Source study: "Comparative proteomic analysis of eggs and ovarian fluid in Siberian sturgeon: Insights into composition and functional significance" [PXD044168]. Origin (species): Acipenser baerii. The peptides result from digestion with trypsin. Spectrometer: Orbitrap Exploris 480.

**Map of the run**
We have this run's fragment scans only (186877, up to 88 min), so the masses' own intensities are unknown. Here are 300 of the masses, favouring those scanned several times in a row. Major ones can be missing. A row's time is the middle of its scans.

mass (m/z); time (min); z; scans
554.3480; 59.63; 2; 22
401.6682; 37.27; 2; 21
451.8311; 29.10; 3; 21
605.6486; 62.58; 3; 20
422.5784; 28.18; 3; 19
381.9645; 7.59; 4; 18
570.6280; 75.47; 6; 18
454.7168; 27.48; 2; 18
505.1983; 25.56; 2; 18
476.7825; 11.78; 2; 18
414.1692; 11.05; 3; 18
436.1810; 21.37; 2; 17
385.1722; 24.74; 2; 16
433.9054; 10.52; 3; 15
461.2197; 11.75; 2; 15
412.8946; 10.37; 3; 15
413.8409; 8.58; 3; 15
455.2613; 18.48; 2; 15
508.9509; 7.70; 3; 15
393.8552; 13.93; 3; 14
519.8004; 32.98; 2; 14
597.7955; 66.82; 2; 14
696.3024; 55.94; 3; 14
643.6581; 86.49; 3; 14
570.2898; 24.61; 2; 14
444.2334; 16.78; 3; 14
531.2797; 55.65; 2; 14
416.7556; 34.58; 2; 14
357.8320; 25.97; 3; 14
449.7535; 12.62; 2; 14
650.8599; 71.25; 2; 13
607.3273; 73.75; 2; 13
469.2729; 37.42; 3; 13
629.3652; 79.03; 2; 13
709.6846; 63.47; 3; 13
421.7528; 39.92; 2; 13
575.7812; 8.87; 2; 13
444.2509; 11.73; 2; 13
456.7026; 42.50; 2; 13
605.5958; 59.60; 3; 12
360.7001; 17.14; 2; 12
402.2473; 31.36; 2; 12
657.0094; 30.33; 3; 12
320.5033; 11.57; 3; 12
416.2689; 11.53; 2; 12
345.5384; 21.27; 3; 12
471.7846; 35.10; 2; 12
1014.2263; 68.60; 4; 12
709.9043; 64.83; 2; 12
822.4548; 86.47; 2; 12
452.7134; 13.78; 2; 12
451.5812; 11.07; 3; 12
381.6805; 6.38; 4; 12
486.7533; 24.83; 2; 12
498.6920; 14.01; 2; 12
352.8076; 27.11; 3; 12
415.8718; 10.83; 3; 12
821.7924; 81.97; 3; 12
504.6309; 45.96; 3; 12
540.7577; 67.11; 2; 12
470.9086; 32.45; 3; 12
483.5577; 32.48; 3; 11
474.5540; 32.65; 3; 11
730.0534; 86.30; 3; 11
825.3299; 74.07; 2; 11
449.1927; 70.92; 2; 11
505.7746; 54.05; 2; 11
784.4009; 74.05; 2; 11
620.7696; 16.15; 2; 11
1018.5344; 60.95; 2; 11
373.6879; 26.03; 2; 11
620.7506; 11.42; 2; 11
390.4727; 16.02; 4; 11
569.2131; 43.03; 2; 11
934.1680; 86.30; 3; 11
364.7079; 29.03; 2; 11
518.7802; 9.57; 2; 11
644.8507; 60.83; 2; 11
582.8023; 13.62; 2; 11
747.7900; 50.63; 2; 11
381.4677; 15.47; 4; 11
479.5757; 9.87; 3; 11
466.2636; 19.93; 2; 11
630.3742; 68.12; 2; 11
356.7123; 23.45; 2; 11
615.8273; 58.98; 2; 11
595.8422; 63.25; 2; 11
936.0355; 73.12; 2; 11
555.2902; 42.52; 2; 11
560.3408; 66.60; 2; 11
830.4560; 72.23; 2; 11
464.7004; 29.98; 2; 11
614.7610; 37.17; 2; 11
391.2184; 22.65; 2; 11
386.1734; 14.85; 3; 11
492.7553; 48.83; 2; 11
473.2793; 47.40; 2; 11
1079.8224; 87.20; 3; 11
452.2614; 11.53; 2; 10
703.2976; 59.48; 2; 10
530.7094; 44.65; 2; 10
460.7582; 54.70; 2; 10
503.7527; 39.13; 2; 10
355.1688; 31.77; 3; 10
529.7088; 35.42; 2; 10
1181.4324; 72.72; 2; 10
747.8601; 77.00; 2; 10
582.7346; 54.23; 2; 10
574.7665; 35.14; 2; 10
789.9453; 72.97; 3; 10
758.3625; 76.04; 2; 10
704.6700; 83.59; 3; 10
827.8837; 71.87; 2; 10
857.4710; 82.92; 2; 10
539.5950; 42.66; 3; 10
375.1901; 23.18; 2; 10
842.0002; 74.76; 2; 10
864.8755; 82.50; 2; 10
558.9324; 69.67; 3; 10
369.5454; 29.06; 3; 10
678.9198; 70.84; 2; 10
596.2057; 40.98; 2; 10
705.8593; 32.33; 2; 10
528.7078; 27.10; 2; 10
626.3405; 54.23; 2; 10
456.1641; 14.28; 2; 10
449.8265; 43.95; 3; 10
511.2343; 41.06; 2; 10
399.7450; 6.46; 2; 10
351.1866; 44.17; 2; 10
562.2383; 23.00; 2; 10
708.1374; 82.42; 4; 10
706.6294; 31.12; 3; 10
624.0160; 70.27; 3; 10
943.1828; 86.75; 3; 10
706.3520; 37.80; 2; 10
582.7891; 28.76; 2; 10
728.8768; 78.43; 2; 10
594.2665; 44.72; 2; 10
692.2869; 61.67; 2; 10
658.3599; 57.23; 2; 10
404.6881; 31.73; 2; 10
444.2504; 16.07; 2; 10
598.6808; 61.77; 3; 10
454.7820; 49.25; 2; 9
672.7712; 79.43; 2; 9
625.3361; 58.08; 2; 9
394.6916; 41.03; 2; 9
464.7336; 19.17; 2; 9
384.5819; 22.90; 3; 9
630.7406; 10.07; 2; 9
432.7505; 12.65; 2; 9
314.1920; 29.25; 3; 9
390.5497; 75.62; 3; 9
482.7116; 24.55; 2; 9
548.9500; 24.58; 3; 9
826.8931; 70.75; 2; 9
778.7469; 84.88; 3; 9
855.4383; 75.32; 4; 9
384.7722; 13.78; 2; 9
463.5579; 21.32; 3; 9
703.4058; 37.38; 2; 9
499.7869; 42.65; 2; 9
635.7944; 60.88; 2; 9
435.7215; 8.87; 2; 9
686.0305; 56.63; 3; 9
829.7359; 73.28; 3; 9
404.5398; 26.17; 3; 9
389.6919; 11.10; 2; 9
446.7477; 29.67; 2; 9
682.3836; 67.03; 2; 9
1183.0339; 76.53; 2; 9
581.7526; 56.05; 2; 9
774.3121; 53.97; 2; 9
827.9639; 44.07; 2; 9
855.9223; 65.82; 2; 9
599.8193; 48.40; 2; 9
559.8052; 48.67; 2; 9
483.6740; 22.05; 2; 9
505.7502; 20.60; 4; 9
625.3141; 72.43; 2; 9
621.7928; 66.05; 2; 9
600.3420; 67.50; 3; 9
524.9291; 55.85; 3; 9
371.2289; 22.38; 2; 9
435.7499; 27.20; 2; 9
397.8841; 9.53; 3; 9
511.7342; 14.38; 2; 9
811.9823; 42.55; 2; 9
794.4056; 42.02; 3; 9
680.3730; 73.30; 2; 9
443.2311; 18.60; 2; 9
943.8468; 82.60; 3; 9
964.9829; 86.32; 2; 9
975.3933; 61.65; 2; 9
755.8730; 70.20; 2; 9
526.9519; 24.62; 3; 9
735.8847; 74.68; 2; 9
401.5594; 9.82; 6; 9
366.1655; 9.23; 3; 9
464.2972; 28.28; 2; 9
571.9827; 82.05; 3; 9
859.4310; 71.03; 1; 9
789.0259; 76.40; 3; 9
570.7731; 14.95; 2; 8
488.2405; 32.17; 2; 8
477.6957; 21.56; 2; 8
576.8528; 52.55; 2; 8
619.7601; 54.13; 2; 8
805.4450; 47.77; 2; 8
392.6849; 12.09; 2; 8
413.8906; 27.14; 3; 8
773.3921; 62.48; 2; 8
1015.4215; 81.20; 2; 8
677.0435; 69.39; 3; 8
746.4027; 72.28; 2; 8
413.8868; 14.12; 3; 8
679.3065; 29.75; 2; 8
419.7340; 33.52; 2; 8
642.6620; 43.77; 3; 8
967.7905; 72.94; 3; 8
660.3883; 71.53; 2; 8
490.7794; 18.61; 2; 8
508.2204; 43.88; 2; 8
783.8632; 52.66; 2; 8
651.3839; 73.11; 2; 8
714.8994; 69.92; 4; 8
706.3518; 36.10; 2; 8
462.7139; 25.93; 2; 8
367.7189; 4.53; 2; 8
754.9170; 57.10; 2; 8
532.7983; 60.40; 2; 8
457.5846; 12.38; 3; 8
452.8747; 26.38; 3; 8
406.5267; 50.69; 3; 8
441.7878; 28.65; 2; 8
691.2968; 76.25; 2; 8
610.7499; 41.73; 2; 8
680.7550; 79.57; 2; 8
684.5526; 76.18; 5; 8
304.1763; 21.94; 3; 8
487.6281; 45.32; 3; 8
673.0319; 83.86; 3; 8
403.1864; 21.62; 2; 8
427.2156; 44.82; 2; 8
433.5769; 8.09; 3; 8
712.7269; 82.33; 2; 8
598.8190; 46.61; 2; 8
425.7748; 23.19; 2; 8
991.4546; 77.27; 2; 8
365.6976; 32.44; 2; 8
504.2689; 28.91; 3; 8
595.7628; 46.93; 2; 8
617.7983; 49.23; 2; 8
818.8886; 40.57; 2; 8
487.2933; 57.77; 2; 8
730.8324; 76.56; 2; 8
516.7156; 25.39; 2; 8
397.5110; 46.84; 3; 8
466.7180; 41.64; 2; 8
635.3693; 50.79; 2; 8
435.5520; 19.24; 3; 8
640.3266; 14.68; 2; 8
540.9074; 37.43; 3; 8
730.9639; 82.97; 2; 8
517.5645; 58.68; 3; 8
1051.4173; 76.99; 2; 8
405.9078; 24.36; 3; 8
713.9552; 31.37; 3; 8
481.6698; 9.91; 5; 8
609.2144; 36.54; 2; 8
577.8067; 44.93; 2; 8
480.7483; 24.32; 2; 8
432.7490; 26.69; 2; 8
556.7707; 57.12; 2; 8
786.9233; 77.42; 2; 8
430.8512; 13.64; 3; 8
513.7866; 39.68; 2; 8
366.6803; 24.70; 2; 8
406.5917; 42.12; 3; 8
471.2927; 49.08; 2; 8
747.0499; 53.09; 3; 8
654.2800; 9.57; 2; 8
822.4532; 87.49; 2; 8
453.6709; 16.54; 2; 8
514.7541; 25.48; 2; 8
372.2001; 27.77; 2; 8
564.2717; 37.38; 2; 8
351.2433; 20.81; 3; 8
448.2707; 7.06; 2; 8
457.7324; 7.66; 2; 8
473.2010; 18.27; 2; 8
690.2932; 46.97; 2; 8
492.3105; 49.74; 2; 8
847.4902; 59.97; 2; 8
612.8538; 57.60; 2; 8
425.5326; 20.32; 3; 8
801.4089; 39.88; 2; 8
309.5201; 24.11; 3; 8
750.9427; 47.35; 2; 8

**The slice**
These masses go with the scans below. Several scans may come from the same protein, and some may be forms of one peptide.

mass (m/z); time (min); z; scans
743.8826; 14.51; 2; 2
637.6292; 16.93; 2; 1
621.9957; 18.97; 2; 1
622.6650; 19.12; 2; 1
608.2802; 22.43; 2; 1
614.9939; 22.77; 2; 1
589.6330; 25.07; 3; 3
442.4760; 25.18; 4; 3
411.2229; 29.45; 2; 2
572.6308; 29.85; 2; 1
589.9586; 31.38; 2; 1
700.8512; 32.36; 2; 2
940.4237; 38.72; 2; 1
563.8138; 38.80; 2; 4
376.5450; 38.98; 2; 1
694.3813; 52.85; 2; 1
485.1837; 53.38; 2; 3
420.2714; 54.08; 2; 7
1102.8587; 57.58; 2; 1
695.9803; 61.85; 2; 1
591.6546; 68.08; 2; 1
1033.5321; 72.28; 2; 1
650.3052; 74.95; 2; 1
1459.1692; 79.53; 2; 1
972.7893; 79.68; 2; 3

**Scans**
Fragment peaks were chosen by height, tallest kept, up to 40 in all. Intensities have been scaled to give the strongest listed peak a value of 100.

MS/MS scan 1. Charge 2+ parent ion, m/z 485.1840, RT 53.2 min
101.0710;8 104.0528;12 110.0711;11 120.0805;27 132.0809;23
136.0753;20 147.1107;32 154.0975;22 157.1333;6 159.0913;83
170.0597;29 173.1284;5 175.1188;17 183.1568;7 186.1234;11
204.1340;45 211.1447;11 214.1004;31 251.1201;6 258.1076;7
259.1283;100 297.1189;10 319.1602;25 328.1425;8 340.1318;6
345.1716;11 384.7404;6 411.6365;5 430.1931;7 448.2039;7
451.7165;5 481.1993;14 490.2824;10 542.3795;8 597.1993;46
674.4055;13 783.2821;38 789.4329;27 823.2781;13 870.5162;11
ID: WWC(+45.99)EDGK
Estimated probability: 0.99
Source protein: lysozyme (EOD39_7700, A0A444U6E3, Acipenser ruthenus)
Fragment annotation: y1 (147.1107) | y2 (204.1340) | y3 (319.1602) | y4 (448.2039) | y5 (597.1993) | y6 (783.2821) | y2-H2O (186.1234) | y4-H2O (430.1931) | a2 (345.1716) | W immonium (159.0913)

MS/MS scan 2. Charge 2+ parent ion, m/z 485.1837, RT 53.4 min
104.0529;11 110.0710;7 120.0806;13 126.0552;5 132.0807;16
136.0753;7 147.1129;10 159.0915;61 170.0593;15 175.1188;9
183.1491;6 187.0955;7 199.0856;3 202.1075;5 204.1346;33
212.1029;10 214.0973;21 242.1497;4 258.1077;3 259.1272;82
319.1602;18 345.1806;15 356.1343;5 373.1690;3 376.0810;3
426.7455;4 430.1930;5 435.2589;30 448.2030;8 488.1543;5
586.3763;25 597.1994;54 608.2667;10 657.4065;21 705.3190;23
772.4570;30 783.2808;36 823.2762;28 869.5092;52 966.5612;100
Same precursor as scan 1 and at about the same time. The peaks in common include that scan's y1, y2, y3, y4, y5 and y6.
ID: WWC(+45.99)EDGK
Estimated probability: 0.99
Source protein: lysozyme (EOD39_7700, A0A444U6E3, Acipenser ruthenus)
Fragment annotation: y1 (147.1129) | y2 (204.1346) | y3 (319.1602) | y4 (448.2030) | y5 (597.1994) | y6 (783.2808) | b2 (373.1690) | y4-H2O (430.1930) | W immonium (159.0915)

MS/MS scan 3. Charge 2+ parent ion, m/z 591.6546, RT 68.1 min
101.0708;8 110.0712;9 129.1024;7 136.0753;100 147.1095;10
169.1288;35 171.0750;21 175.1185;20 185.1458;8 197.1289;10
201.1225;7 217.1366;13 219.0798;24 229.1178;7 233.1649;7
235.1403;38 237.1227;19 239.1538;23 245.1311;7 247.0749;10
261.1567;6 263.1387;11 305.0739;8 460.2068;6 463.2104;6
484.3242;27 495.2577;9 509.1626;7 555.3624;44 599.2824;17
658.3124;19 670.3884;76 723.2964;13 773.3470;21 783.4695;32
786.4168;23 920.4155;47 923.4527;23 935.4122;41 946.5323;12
ID: no peptide assigned

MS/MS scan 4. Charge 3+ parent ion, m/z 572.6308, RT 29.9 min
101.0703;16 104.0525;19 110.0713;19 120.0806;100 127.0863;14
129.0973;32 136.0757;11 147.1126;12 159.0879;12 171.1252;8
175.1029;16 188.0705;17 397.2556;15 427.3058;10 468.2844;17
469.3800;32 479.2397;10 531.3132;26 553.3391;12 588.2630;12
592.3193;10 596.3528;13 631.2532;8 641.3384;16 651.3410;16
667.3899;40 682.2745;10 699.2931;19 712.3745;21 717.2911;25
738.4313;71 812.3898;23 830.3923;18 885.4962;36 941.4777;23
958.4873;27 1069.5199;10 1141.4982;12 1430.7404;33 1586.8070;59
ID: ESKEDQLFAAQAHLK selected as M+1
Estimated probability: 0.99
Source protein: Histone-binding protein N1/N2-like isoform X3 (nasp.S, A0AAD8G5Z1, Acipenser oxyrinchus)
Fragment annotation: y1 (147.1126) | y3 (397.2556) | y5 (596.3528) | y6 (667.3899) | y7 (738.4313) | y8 (885.4962) | b7 (830.3923) | b6-H2O (699.2931) | b7-H2O (812.3898) | Q immonium (101.0703) | H immonium (110.0713) | F immonium (120.0806)

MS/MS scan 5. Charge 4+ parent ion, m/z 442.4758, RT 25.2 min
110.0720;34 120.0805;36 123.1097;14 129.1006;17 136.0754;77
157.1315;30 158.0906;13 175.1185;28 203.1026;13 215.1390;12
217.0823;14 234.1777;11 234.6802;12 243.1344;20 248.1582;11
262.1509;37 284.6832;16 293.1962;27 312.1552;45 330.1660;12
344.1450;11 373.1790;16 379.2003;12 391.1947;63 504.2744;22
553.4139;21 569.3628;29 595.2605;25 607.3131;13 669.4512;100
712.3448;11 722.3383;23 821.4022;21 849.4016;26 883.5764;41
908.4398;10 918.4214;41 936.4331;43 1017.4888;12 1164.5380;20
ID: AIEHFNHSVEVIESR
Estimated probability: 0.99
Source protein: Histone-binding protein N1/N2-like isoform X3 (nasp.S, A0AAD8G5Z1, Acipenser oxyrinchus)
Fragment annotation: y1 (175.1185) | y2 (262.1509) | y3 (391.1947) | y4 (504.2744) | b6 (712.3448) | b7 (849.4016) | b8 (936.4331) | b10 (1164.5380) | y1-NH3 (158.0906) | y3-H2O (373.1790) | b8-H2O (918.4214) | b9-H2O (1017.4888) | a2 (157.1315) | a7 (821.4022) | a8 (908.4398) | IE-CO internal (215.1390) | ES internal (217.0823) | IE internal (243.1344) | IES-H2O internal (312.1552) | IES internal (330.1660) | H immonium (110.0720) | F immonium (120.0805)

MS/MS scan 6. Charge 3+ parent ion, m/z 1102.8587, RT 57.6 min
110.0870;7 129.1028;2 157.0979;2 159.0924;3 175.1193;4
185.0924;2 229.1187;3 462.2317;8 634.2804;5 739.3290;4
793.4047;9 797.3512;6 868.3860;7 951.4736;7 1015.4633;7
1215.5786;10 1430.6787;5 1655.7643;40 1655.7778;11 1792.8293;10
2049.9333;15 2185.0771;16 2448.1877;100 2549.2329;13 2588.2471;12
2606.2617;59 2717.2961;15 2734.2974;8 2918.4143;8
ID: IDTGPSQGTPTSIAWHPQQSSLFAYGDETGR selected as M+2
Estimated probability: 0.99
Source protein: Methylosome protein WDR77 (EOD39_17842, A0A444V2B1, Acipenser ruthenus)
Fragment annotation: y1 (175.1193) | y4 (462.2317) | y6 (634.2804) | y7 (797.3512) | y8 (868.3860) | y9 (1015.4633) | y11 (1215.5786) | y13 (1430.6787) | y15 (1655.7643) | y16 (1792.8293) | y18 (2049.9333) | y22 (2448.1877) | y23 (2549.2329) | y24 (2606.2617) | y25 (2734.2974) | y27 (2918.4143) | b2 (229.1187) | y24-H2O (2588.2471) | y25-NH3 (2717.2961) | b8-NH3 (739.3290) | PS-CO internal (157.0979) | PS internal (185.0924) | W immonium (159.0924)

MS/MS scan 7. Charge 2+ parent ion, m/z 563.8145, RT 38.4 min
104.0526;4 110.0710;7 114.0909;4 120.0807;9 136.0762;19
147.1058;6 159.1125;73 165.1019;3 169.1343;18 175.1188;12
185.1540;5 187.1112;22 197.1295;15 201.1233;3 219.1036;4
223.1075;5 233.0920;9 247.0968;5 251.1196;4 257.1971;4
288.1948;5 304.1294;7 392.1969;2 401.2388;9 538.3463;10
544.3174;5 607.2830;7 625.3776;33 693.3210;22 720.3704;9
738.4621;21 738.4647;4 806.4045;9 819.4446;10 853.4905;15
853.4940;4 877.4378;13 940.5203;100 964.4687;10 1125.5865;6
ID: SVSDISHLIR
Estimated probability: 0.99
Source protein: Histone-binding protein N1/N2-like isoform X3 (nasp.S, A0AAD8G5Z1, Acipenser oxyrinchus)
Fragment annotation: y1 (175.1188) | y4 (538.3463) | y5 (625.3776) | y6 (738.4621) | y7 (853.4905) | y8 (940.5203) | a2 (159.1125) | IS internal (201.1233) | H immonium (110.0710)
Likely also present: YSAIC(+45.99)AQAVR (2+, m/z 564.27): y5 (544.3174) | y6 (693.3210) | y7 (806.4045) | y8 (877.4378) | y9 (964.4687)

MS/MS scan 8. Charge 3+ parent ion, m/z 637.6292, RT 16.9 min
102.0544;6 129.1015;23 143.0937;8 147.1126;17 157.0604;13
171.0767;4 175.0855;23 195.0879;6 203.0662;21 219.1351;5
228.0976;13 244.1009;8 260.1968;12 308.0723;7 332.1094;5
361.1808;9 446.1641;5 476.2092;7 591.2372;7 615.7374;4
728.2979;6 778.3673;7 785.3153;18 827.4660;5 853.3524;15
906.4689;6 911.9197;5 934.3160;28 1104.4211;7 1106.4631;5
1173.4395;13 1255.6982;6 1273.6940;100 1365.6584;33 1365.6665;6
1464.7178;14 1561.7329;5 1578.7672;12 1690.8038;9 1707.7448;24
ID: SDENVSEDKKEMEEIK selected as M+1
Estimated probability: 0.99
Source protein: Histone-binding protein N1/N2-like isoform X3 (nasp.S, A0AAD8G5Z1, Acipenser oxyrinchus)
Fragment annotation: y1 (147.1126) | y2 (260.1968) | y6 (778.3673) | y7 (906.4689) | y11 (1365.6584) | y12 (1464.7178) | y13 (1578.7672) | y15++ (911.9197) | b2 (203.0662) | b3 (332.1094) | y1-H2O (129.1015) | y13-NH3 (1561.7329) | y14-NH3 (1690.8038) | E immonium (102.0544)

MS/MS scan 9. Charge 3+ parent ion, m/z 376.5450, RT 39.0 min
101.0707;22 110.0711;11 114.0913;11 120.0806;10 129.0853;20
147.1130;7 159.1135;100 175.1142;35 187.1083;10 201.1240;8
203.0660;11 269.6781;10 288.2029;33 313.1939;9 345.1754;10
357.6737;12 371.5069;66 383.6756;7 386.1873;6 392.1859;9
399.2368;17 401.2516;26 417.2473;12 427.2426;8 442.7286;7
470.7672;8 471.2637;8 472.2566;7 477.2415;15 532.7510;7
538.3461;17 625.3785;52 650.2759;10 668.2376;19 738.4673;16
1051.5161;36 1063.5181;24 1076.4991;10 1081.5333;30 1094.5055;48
ID: SVSDISHLIR selected as M+1
Estimated probability: 0.99
Source protein: Histone-binding protein N1/N2-like isoform X3 (nasp.S, A0AAD8G5Z1, Acipenser oxyrinchus)
Fragment annotation: y2 (288.2029) | y4 (538.3461) | y4++ (269.6781) | y5 (625.3785) | y5++ (313.1939) | y6 (738.4673) | y7++ (427.2426) | y8++ (470.7672) | b2 (187.1083) | a2 (159.1135) | H immonium (110.0711)

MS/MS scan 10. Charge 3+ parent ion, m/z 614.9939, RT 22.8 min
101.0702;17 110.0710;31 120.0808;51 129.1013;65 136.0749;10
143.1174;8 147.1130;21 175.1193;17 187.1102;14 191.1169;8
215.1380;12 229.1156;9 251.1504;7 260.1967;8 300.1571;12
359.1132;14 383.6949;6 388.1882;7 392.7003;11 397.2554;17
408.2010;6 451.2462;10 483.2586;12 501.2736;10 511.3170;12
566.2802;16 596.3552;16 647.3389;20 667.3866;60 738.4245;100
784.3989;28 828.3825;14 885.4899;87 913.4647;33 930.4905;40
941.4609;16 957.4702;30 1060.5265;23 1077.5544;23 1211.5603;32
ID: KESKEDQLFAAQAHLK
Estimated probability: 0.90
Source protein: Histone-binding protein N1/N2-like isoform X3 (nasp.S, A0AAD8G5Z1, Acipenser oxyrinchus)
Fragment annotation: y1 (147.1130) | y2 (260.1967) | y3 (397.2554) | y5 (596.3552) | y6 (667.3866) | y7 (738.4245) | y8 (885.4899) | y1-H2O (129.1013) | b7-NH3 (828.3825) | b8-NH3 (941.4609) | HL internal (251.1504) | AQAH internal (408.2010) | Q immonium (101.0702) | H immonium (110.0710) | F immonium (120.0808)

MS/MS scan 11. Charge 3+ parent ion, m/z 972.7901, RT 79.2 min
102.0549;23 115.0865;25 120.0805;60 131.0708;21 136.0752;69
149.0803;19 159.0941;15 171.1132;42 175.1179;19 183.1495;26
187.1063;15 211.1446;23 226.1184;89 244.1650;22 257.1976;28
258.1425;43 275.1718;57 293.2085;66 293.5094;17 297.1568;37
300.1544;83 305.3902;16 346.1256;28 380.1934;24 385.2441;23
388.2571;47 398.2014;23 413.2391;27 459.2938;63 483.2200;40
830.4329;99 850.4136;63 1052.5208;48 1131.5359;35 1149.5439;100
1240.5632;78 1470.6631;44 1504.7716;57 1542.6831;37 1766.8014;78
ID: LGEISVESGNYPQATEDFQEC(+45.99)LAIQK selected as M+1
Estimated probability: 0.90
Source protein: Histone-binding protein N1/N2-like isoform X3 (nasp.S, A0AAD8G5Z1, Acipenser oxyrinchus)
Fragment annotation: y2 (275.1718) | y3 (388.2571) | y4 (459.2938) | y7 (850.4136) | y10 (1240.5632) | y12 (1470.6631) | y15 (1766.8014) | b2 (171.1132) | b3 (300.1544) | b4 (413.2391) | b11 (1149.5439) | y2-NH3 (258.1425) | b11-H2O (1131.5359) | a4 (385.2441) | SV internal (187.1063) | PQ internal (226.1184) | PQA internal (297.1568) | TED internal (346.1256) | PQAT internal (398.2014) | E immonium (102.0549) | F immonium (120.0805) | Y immonium (136.0752)

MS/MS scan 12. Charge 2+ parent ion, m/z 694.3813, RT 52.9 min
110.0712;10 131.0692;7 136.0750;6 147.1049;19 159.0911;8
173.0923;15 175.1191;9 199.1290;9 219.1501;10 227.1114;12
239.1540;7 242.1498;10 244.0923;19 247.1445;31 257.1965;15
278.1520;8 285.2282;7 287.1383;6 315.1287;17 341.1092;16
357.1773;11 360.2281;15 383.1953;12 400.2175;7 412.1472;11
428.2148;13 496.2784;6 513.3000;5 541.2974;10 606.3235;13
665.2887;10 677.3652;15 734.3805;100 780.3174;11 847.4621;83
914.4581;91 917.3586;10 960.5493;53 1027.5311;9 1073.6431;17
ID: ADGALLLGASSLSGR
Estimated probability: 0.99
Source protein: Methylosome protein WDR77 (EOD39_17842, A0A444V2B1, Acipenser ruthenus)
Fragment annotation: y1 (175.1191) | y6 (606.3235) | y7 (677.3652) | y8 (734.3805) | y9 (847.4621) | y10 (960.5493) | y11 (1073.6431) | b3 (244.0923) | b4 (315.1287) | b5 (428.2148) | b6 (541.2974) | a5 (400.2175) | a6 (513.3000) | GAL internal (242.1498) | DGAL internal (357.1773)

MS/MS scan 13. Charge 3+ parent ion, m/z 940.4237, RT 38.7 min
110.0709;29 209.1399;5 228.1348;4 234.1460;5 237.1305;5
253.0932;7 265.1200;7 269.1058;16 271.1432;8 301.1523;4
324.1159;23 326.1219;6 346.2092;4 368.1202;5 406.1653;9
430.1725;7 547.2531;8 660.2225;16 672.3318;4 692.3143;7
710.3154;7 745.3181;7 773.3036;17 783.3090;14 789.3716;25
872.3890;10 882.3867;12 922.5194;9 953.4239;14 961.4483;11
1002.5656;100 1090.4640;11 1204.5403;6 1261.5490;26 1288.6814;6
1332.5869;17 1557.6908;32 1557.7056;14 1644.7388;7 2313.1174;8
ID: YEHDDIVTTVSPQAGGGHAVSGSLDC(+45.99)R selected as M+2
Estimated probability: 0.99
Source protein: Methylosome protein WDR77 (EOD39_17842, A0A444V2B1, Acipenser ruthenus)
Fragment annotation: y2 (324.1159) | y7 (783.3090) | y8 (882.3867) | y9 (953.4239) | y10 (1090.4640) | y12 (1204.5403) | y13 (1261.5490) | y14 (1332.5869) | y16 (1557.6908) | y17 (1644.7388) | b3 (430.1725) | b5 (660.2225) | b6 (773.3036) | b7 (872.3890) | a2 (265.1200) | a6 (745.3181) | HD internal (253.0932) | HDD internal (368.1202) | H immonium (110.0709)

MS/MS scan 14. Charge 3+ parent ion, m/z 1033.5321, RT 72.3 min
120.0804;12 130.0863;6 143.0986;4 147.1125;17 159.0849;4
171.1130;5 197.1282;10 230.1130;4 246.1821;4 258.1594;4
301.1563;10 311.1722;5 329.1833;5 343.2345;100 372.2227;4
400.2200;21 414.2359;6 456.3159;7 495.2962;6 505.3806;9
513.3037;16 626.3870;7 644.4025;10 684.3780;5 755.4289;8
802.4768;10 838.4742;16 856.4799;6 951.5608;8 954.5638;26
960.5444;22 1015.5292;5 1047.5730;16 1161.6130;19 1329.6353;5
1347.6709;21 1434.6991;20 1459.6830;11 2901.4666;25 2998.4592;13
ID: VASAAILETLTGGSTSGFSGENSGTSASTIPVK selected as M+1
Estimated probability: 0.90
Source protein: Histone-binding protein N1/N2-like isoform X3 (nasp.S, A0AAD8G5Z1, Acipenser oxyrinchus)
Fragment annotation: y1 (147.1125) | y2 (246.1821) | y3 (343.2345) | y4 (456.3159) | y6 (644.4025) | y8 (802.4768) | y10 (960.5444) | y11 (1047.5730) | y12 (1161.6130) | y14 (1347.6709) | y15 (1434.6991) | y32 (2998.4592) | b2 (171.1130) | b4 (329.1833) | b5 (400.2200) | b6 (513.3037) | b7 (626.3870) | b8 (755.4289) | b9 (856.4799) | y1-NH3 (130.0863) | b4-H2O (311.1722) | b6-H2O (495.2962) | b9-H2O (838.4742) | b10-H2O (951.5608) | a5 (372.2227) | PV internal (197.1282) | ASA internal (230.1130) | F immonium (120.0804)

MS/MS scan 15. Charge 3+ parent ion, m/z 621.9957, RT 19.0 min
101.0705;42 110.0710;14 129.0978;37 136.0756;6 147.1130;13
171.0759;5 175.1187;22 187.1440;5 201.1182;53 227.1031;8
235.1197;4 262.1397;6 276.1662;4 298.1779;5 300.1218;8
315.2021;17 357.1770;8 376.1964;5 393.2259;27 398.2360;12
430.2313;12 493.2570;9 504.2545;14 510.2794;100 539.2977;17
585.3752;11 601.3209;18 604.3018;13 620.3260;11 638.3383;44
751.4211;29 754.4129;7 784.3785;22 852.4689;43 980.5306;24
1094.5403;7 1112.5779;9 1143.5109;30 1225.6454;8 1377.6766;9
ID: DLQKPDSVQTLQPHTR selected as M+1
Estimated probability: 0.99
Source protein: Methylosome protein WDR77 (EOD39_17842, A0A444V2B1, Acipenser ruthenus)
Fragment annotation: y1 (175.1187) | y2 (276.1662) | y4 (510.2794) | y5 (638.3383) | y6 (751.4211) | y7 (852.4689) | y8 (980.5306) | b3 (357.1770) | b7 (784.3785) | b11 (1225.6454) | y4-NH3 (493.2570) | y5-H2O (620.3260) | b10-H2O (1094.5403) | PH internal (235.1197) | PDS internal (300.1218) | Q immonium (101.0705) | H immonium (110.0710)

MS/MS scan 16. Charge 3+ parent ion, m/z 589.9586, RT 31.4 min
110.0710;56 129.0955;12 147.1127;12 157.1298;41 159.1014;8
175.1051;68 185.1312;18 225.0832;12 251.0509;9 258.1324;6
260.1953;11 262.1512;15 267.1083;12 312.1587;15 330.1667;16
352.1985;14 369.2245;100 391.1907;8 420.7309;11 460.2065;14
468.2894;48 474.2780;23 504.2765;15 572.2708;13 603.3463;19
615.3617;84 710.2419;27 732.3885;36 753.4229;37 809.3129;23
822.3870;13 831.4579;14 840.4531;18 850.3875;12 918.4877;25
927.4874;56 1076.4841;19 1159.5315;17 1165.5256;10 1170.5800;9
Against scan 5, the neutral mass is about 0.98 Da heavier. Recurring here: that scan's y2, y3 and y4. Shifted by that mass: that scan's b7 to 850.3875, b10 to 1165.5256.
ID: AIEHFN(+0.98)HSVEVIESR
Estimated probability: 0.95
Source protein: Histone-binding protein N1/N2-like isoform X3 (nasp.S, A0AAD8G5Z1, Acipenser oxyrinchus)
Fragment annotation: y2 (262.1512) | y3 (391.1907) | y4 (504.2765) | y5 (603.3463) | y6 (732.3885) | y7 (831.4579) | y8 (918.4877) | y10 (1170.5800) | b2 (185.1312) | b7 (850.3875) | b10 (1165.5256) | b8-H2O++ (460.2065) | a7 (822.3870) | IES internal (330.1667) | H immonium (110.0710)

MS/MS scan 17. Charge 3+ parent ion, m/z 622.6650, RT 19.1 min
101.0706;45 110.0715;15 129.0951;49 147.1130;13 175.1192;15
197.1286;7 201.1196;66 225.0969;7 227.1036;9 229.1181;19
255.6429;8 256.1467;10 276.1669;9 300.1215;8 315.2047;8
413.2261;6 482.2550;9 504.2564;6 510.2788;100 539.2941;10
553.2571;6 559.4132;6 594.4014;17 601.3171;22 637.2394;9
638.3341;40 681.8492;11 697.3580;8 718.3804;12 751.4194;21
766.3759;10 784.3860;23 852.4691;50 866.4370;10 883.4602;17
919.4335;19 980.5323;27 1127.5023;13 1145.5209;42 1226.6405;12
ID: DLQKPDSVQTLQPHTR selected as M+3
Estimated probability: 0.99
Source protein: Methylosome protein WDR77 (EOD39_17842, A0A444V2B1, Acipenser ruthenus)
Fragment annotation: y1 (175.1192) | y2 (276.1669) | y3 (413.2261) | y4 (510.2788) | y4++ (255.6429) | y5 (638.3341) | y6 (751.4194) | y7 (852.4691) | y8 (980.5323) | b2 (229.1181) | b6 (697.3580) | b7 (784.3860) | b8 (883.4602) | y8-NH3++ (482.2550) | b7-H2O (766.3759) | b8-NH3 (866.4370) | PDS internal (300.1215) | Q immonium (101.0706) | H immonium (110.0715) | y4++ isotope (256.1467)

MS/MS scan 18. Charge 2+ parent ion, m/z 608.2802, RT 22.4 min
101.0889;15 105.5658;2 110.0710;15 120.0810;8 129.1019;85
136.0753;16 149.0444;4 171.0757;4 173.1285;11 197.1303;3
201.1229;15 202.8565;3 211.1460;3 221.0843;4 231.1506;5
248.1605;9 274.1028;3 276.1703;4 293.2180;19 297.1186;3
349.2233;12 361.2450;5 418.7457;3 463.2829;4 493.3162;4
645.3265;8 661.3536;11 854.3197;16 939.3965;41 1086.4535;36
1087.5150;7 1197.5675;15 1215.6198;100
ID: KFC(+45.99)EGQDLTK selected as M+1
Estimated probability: 0.99
Source protein: lysozyme (EOD39_7700, A0A444U6E3, Acipenser ruthenus)
Fragment annotation: y2 (248.1605) | y3 (361.2450) | y6 (661.3536) | y8 (939.3965) | y9 (1086.4535) | b2 (276.1703) | b7 (854.3197) | y1-H2O (129.1019) | b5-H2O++ (297.1186) | F immonium (120.0810)

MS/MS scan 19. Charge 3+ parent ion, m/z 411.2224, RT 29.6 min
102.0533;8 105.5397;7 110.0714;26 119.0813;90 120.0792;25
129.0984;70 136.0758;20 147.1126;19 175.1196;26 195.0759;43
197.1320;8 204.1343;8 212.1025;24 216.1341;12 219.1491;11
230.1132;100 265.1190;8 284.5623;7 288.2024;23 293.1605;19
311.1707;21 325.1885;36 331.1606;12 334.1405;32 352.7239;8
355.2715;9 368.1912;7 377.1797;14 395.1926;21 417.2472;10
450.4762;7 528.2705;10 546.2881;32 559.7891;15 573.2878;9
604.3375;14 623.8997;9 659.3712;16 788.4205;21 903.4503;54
ID: ISKDELEELR
Estimated probability: 0.99
Source protein: Plastin-3 (PLS3, A0AAD8DDK2, Acipenser oxyrinchus)
Fragment annotation: y1 (175.1196) | y2 (288.2024) | y3 (417.2472) | y4 (546.2881) | y5 (659.3712) | y6 (788.4205) | y7 (903.4503) | y9++ (559.7891) | b5 (573.2878) | SKD internal (331.1606)

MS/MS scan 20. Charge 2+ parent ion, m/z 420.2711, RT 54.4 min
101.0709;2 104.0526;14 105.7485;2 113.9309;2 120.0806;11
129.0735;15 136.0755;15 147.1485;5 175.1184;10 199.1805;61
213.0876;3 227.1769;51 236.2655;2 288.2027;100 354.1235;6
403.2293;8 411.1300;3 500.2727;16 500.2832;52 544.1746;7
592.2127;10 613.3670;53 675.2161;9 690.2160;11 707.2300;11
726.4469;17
ID: LLLPDIR
Estimated probability: 0.99
Source protein: Histone-binding protein N1/N2-like isoform X3 (nasp.S, A0AAD8G5Z1, Acipenser oxyrinchus)
Fragment annotation: y1 (175.1184) | y2 (288.2027) | y3 (403.2293) | y4 (500.2832) | y5 (613.3670) | y6 (726.4469) | b2 (227.1769) | a2 (199.1805) | PD internal (213.0876)

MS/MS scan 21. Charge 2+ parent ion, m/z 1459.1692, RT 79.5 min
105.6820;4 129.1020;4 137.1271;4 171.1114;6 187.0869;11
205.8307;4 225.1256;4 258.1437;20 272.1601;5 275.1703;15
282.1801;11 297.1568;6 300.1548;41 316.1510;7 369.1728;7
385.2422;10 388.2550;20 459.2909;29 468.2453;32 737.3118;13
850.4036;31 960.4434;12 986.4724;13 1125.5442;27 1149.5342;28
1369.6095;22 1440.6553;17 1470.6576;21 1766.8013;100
ID: LGEISVESGNYPQATEDFQEC(+45.99)LAIQK selected as M+2
Estimated probability: 0.85
Source protein: Histone-binding protein N1/N2-like isoform X3 (nasp.S, A0AAD8G5Z1, Acipenser oxyrinchus)
Fragment annotation: y2 (275.1703) | y3 (388.2550) | y4 (459.2909) | y7 (850.4036) | y9 (1125.5442) | y11 (1369.6095) | y12 (1470.6576) | y15 (1766.8013) | b2 (171.1114) | b3 (300.1548) | b10 (986.4724) | b11 (1149.5342) | y1-H2O (129.1020) | y2-NH3 (258.1437) | a3 (272.1601) | PQA internal (297.1568) | SVE internal (316.1510)

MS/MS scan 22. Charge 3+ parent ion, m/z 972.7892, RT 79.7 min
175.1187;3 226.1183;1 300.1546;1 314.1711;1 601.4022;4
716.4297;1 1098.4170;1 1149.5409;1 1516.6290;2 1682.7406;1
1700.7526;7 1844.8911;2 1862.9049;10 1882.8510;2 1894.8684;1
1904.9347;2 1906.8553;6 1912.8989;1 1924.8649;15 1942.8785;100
ID: LGEISVESGNYPQATEDFQEC(+45.99)LAIQK selected as M+1
Estimated probability: 0.45
Also possible: EALQYFYFLRNEKDSQGENMFMR 0.05
The evidence is split between these peptides.
Source protein: Histone-binding protein N1/N2-like isoform X3 (nasp.S, A0AAD8G5Z1, Acipenser oxyrinchus), if the peptide is right
Fragment annotation, taking the likeliest candidate: b3 (300.1546) | b11 (1149.5409)

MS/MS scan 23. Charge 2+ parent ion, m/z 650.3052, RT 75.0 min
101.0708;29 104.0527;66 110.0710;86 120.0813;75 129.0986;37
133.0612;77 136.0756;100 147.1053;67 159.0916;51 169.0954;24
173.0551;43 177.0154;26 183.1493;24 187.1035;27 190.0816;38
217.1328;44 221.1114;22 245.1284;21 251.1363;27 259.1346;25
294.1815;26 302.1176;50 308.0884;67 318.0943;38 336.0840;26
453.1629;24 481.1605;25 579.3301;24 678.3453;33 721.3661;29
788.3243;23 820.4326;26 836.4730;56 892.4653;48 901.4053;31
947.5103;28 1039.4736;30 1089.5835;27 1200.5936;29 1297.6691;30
ID: C(+45.99)WQGSIWVFK
Estimated probability: 0.75
Source protein: Methylosome protein WDR77 (EOD39_17842, A0A444V2B1, Acipenser ruthenus), if the peptide is right
Fragment annotation: y2 (294.1815) | y4 (579.3301) | y7 (836.4730) | b2 (336.0840) | y8-NH3 (947.5103) | a2 (308.0884) | Q immonium (101.0708) | F immonium (120.0813) | W immonium (159.0916)

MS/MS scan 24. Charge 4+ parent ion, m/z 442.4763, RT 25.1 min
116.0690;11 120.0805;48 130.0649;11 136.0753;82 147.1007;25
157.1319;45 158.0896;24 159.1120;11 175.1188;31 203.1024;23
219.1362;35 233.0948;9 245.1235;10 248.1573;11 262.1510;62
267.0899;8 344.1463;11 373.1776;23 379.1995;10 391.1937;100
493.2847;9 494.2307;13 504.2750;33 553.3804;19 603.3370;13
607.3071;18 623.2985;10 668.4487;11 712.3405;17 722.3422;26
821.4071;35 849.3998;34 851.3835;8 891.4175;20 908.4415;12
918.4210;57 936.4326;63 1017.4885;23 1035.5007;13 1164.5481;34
Same precursor as scan 5 and at about the same time. Recurring here: that scan's b6, b7, b8, b10, y1, y2, y3 and y4.
ID: AIEHFNHSVEVIESR
Estimated probability: 0.99
Source protein: Histone-binding protein N1/N2-like isoform X3 (nasp.S, A0AAD8G5Z1, Acipenser oxyrinchus)
Fragment annotation: y1 (175.1188) | y2 (262.1510) | y3 (391.1937) | y4 (504.2750) | b6 (712.3405) | b7 (849.3998) | b8 (936.4326) | b9 (1035.5007) | b10 (1164.5481) | y1-NH3 (158.0896) | y2-NH3 (245.1235) | b8-H2O (918.4210) | b9-H2O (1017.4885) | b11-H2O++ (623.2985) | a2 (157.1319) | a7 (821.4071) | a8 (908.4415) | F immonium (120.0805)

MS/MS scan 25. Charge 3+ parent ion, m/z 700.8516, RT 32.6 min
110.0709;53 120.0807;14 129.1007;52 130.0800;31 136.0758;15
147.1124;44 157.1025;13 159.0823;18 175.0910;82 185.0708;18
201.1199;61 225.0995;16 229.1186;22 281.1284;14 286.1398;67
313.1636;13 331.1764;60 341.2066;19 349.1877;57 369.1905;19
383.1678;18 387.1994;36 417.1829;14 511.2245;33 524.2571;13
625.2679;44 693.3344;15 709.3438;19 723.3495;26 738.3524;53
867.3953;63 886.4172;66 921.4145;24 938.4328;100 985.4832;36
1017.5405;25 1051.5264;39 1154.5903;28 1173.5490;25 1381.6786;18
ID: unidentified

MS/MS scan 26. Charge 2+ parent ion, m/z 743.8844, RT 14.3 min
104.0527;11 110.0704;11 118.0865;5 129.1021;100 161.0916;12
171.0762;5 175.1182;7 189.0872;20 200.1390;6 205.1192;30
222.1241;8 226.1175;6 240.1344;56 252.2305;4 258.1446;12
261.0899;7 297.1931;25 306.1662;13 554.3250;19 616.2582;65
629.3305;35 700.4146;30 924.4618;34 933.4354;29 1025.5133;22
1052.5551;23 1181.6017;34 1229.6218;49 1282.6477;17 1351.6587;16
ID: KEPAKPAGAAMETSV
Estimated probability: 0.90
Source protein: Histone-binding protein N1/N2-like isoform X3 (nasp.S, A0AAD8G5Z1, Acipenser oxyrinchus)
Fragment annotation: y1 (118.0865) | y2 (205.1192) | y3 (306.1662) | y10 (933.4354) | y13 (1229.6218) | b2 (258.1446) | b5 (554.3250) | b11 (1052.5551) | b12 (1181.6017) | b13 (1282.6477) | b2-H2O (240.1344) | b14-H2O (1351.6587) | TS-CO internal (161.0916) | TS-H2O internal (171.0762) | TS internal (189.0872) | AK internal (200.1390) | PAG internal (226.1175) | ME internal (261.0899) | PAK internal (297.1931) | M immonium (104.0527)

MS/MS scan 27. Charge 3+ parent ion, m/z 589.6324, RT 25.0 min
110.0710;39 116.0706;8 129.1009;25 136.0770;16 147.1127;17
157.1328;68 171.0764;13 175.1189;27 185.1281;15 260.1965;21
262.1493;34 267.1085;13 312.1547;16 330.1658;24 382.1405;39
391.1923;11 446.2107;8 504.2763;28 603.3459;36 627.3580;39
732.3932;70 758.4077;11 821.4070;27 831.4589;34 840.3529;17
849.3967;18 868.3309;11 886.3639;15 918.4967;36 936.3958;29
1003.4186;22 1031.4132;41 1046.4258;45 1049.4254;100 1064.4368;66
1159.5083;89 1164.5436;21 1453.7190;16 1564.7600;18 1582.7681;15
The same neutral mass as scan 24, in a different charge state and at about the same time. Shared peaks include scan 24's b7, b10, y1, y2, y3 and y4.
ID: AIEHFNHSVEVIESR
Estimated probability: 0.99
Source protein: Histone-binding protein N1/N2-like isoform X3 (nasp.S, A0AAD8G5Z1, Acipenser oxyrinchus)
Fragment annotation: y1 (175.1189) | y2 (262.1493) | y3 (391.1923) | y4 (504.2763) | y5 (603.3459) | y6 (732.3932) | y7 (831.4589) | y8 (918.4967) | y12 (1453.7190) | y13 (1582.7681) | b2 (185.1281) | b7 (849.3967) | b10 (1164.5436) | y13-H2O (1564.7600) | a2 (157.1328) | a7 (821.4070) | EH internal (267.1085) | IES-H2O internal (312.1547) | IES internal (330.1658) | H immonium (110.0710)

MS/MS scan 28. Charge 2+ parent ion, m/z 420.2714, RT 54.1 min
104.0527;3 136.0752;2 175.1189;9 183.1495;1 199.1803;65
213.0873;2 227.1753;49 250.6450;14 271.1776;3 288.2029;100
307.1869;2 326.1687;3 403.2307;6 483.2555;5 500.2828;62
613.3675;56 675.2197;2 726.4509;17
Same precursor as scan 20 and at about the same time. Shared peaks include that scan's b2, y1, y2, y3, y4, y5 and y6.
ID: LLLPDIR
Estimated probability: 0.99
Source protein: Histone-binding protein N1/N2-like isoform X3 (nasp.S, A0AAD8G5Z1, Acipenser oxyrinchus)
Fragment annotation: y1 (175.1189) | y2 (288.2029) | y3 (403.2307) | y4 (500.2828) | y4++ (250.6450) | y5 (613.3675) | y5++ (307.1869) | y6 (726.4509) | b2 (227.1753) | y2-NH3 (271.1776) | y4-NH3 (483.2555) | a2 (199.1803) | PD internal (213.0873) | LPD internal (326.1687)

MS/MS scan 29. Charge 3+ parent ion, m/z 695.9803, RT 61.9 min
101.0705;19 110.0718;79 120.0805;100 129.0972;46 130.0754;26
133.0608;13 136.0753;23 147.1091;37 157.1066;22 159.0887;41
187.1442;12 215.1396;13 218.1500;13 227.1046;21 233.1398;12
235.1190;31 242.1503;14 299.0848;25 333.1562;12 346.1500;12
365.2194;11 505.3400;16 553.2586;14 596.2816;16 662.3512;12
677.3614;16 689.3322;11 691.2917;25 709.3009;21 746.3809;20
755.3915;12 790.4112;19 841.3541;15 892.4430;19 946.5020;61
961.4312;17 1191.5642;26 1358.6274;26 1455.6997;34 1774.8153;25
ID: HPEMVDWPSDHGWFFAK
Estimated probability: 0.90
Source protein: RING-type E3 ubiquitin transferase (EOD39_11801, A0A444UMR0, Acipenser ruthenus)
Fragment annotation: y2 (218.1500) | y3 (365.2194) | y6 (755.3915) | y7 (892.4430) | y10 (1191.5642) | y10++ (596.2816) | y11++ (689.3322) | b2 (235.1190) | b6 (709.3009) | b3-H2O (346.1500) | b6-H2O (691.2917) | H immonium (110.0718) | F immonium (120.0805)

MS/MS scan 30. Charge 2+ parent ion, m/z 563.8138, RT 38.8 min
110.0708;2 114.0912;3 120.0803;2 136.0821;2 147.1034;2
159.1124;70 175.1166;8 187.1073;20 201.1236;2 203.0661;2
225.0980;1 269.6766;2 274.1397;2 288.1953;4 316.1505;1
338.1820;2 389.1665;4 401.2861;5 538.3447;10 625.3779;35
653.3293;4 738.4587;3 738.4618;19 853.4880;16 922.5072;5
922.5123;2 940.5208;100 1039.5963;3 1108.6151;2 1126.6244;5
Same precursor as scan 7 and at about the same time. Recurring here: scan 7's y1, y4, y5, y6, y7 and y8.
ID: SVSDISHLIR
Estimated probability: 0.99
Source protein: Histone-binding protein N1/N2-like isoform X3 (nasp.S, A0AAD8G5Z1, Acipenser oxyrinchus)
Fragment annotation: y1 (175.1166) | y3 (401.2861) | y4 (538.3447) | y5 (625.3779) | y6 (738.4618) | y7 (853.4880) | y8 (940.5208) | y9 (1039.5963) | b2 (187.1073) | b3 (274.1397) | b4 (389.1665) | y8-H2O (922.5123) | a2 (159.1124) | precursor (1126.6244) | IS internal (201.1236) | SD internal (203.0661) | SH internal (225.0980) | SDI internal (316.1505) | ISH internal (338.1820) | H immonium (110.0708)

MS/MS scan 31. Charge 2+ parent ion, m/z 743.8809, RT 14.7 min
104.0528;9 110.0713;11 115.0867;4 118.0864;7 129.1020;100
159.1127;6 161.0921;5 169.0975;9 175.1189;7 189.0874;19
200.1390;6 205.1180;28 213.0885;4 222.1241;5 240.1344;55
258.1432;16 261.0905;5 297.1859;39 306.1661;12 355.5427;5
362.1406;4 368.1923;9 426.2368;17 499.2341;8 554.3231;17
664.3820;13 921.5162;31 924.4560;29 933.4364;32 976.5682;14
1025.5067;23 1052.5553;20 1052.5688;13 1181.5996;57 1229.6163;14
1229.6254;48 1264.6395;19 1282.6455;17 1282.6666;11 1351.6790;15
The same precursor as scan 26 and at about the same time. The peaks in common include scan 26's b11, b12, b13, y1, y2, y3, y10 and y13.
ID: KEPAKPAGAAMETSV
Estimated probability: 0.99
Source protein: Histone-binding protein N1/N2-like isoform X3 (nasp.S, A0AAD8G5Z1, Acipenser oxyrinchus)
Fragment annotation: y1 (118.0864) | y2 (205.1180) | y3 (306.1661) | y10 (933.4364) | y13 (1229.6163) | b2 (258.1432) | b4 (426.2368) | b10 (921.5162) | b11 (1052.5553) | b12 (1181.5996) | b13 (1282.6455) | b2-H2O (240.1344) | b13-H2O (1264.6395) | b14-H2O (1351.6790) | TS-CO internal (161.0921) | PA internal (169.0975) | TS internal (189.0874) | AK internal (200.1390) | ME internal (261.0905) | MET internal (362.1406) | PAGAA internal (368.1923) | PAGAAM internal (499.2341) | M immonium (104.0528)

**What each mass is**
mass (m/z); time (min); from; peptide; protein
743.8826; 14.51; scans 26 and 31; KEPAKPAGAAMETSV; nasp.S
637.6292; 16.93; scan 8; SDENVSEDKKEMEEIK selected as M+1; nasp.S
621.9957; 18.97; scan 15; DLQKPDSVQTLQPHTR selected as M+1; Methylosome protein WDR77 (A0A444V2B1)
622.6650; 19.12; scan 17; DLQKPDSVQTLQPHTR selected as M+3; Methylosome protein WDR77 (A0A444V2B1)
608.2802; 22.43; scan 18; KFC(+45.99)EGQDLTK selected as M+1; lysozyme (A0A444U6E3)
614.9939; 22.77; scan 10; KESKEDQLFAAQAHLK; nasp.S
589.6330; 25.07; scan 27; AIEHFNHSVEVIESR; nasp.S
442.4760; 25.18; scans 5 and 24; AIEHFNHSVEVIESR; nasp.S
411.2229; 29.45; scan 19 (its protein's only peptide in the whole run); ISKDELEELR; PLS3 (rests on one peptide)
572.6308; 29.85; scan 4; ESKEDQLFAAQAHLK selected as M+1; nasp.S
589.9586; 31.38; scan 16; AIEHFN(+0.98)HSVEVIESR; nasp.S
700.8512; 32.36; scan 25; no label; -
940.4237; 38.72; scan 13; YEHDDIVTTVSPQAGGGHAVSGSLDC(+45.99)R selected as M+2; Methylosome protein WDR77 (A0A444V2B1)
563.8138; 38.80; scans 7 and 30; SVSDISHLIR; nasp.S
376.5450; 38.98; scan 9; SVSDISHLIR selected as M+1; nasp.S
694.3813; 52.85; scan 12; ADGALLLGASSLSGR; Methylosome protein WDR77 (A0A444V2B1)
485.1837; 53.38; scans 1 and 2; WWC(+45.99)EDGK; lysozyme (A0A444U6E3)
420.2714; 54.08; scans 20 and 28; LLLPDIR; nasp.S
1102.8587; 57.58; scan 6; IDTGPSQGTPTSIAWHPQQSSLFAYGDETGR selected as M+2; Methylosome protein WDR77 (A0A444V2B1)
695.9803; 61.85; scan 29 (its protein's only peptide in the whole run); HPEMVDWPSDHGWFFAK; RING-type E3 ubiquitin transferase (A0A444UMR0) (rests on one peptide)
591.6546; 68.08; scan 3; no label; -
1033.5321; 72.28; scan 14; VASAAILETLTGGSTSGFSGENSGTSASTIPVK selected as M+1; nasp.S
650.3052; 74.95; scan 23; C(+45.99)WQGSIWVFK (uncertain); Methylosome protein WDR77 (A0A444V2B1), if the peptide is right
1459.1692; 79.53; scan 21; LGEISVESGNYPQATEDFQEC(+45.99)LAIQK selected as M+2; nasp.S
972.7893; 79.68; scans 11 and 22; LGEISVESGNYPQATEDFQEC(+45.99)LAIQK selected as M+1; nasp.S

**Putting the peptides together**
- Scans 1, 2 and 18: 2 peptides of lysozyme (EOD39_7700, A0A444U6E3, Acipenser ruthenus). These scans cover residues 67-73 and 118-127 of its 136 residues.
- Scans 4, 5, 7, 8, 9, 10, 11, 14, 16, 20, 21, 24, 26, 27, 28, 30 and 31: 9 peptides of Histone-binding protein N1/N2-like isoform X3 (nasp.S, A0AAD8G5Z1, Acipenser oxyrinchus). These scans cover residues 319-360, 390-404, 417-439, 454-486, 496-505 and 547-561 of its 561 residues. Scan 22 may belong here too.
- Scans 6, 12, 13, 15 and 17: 4 peptides of Methylosome protein WDR77 (EOD39_17842, A0A444V2B1, Acipenser ruthenus). These scans cover residues 28-42, 111-137, 195-225 and 230-245 of its 321 residues. Scan 23 may belong here too.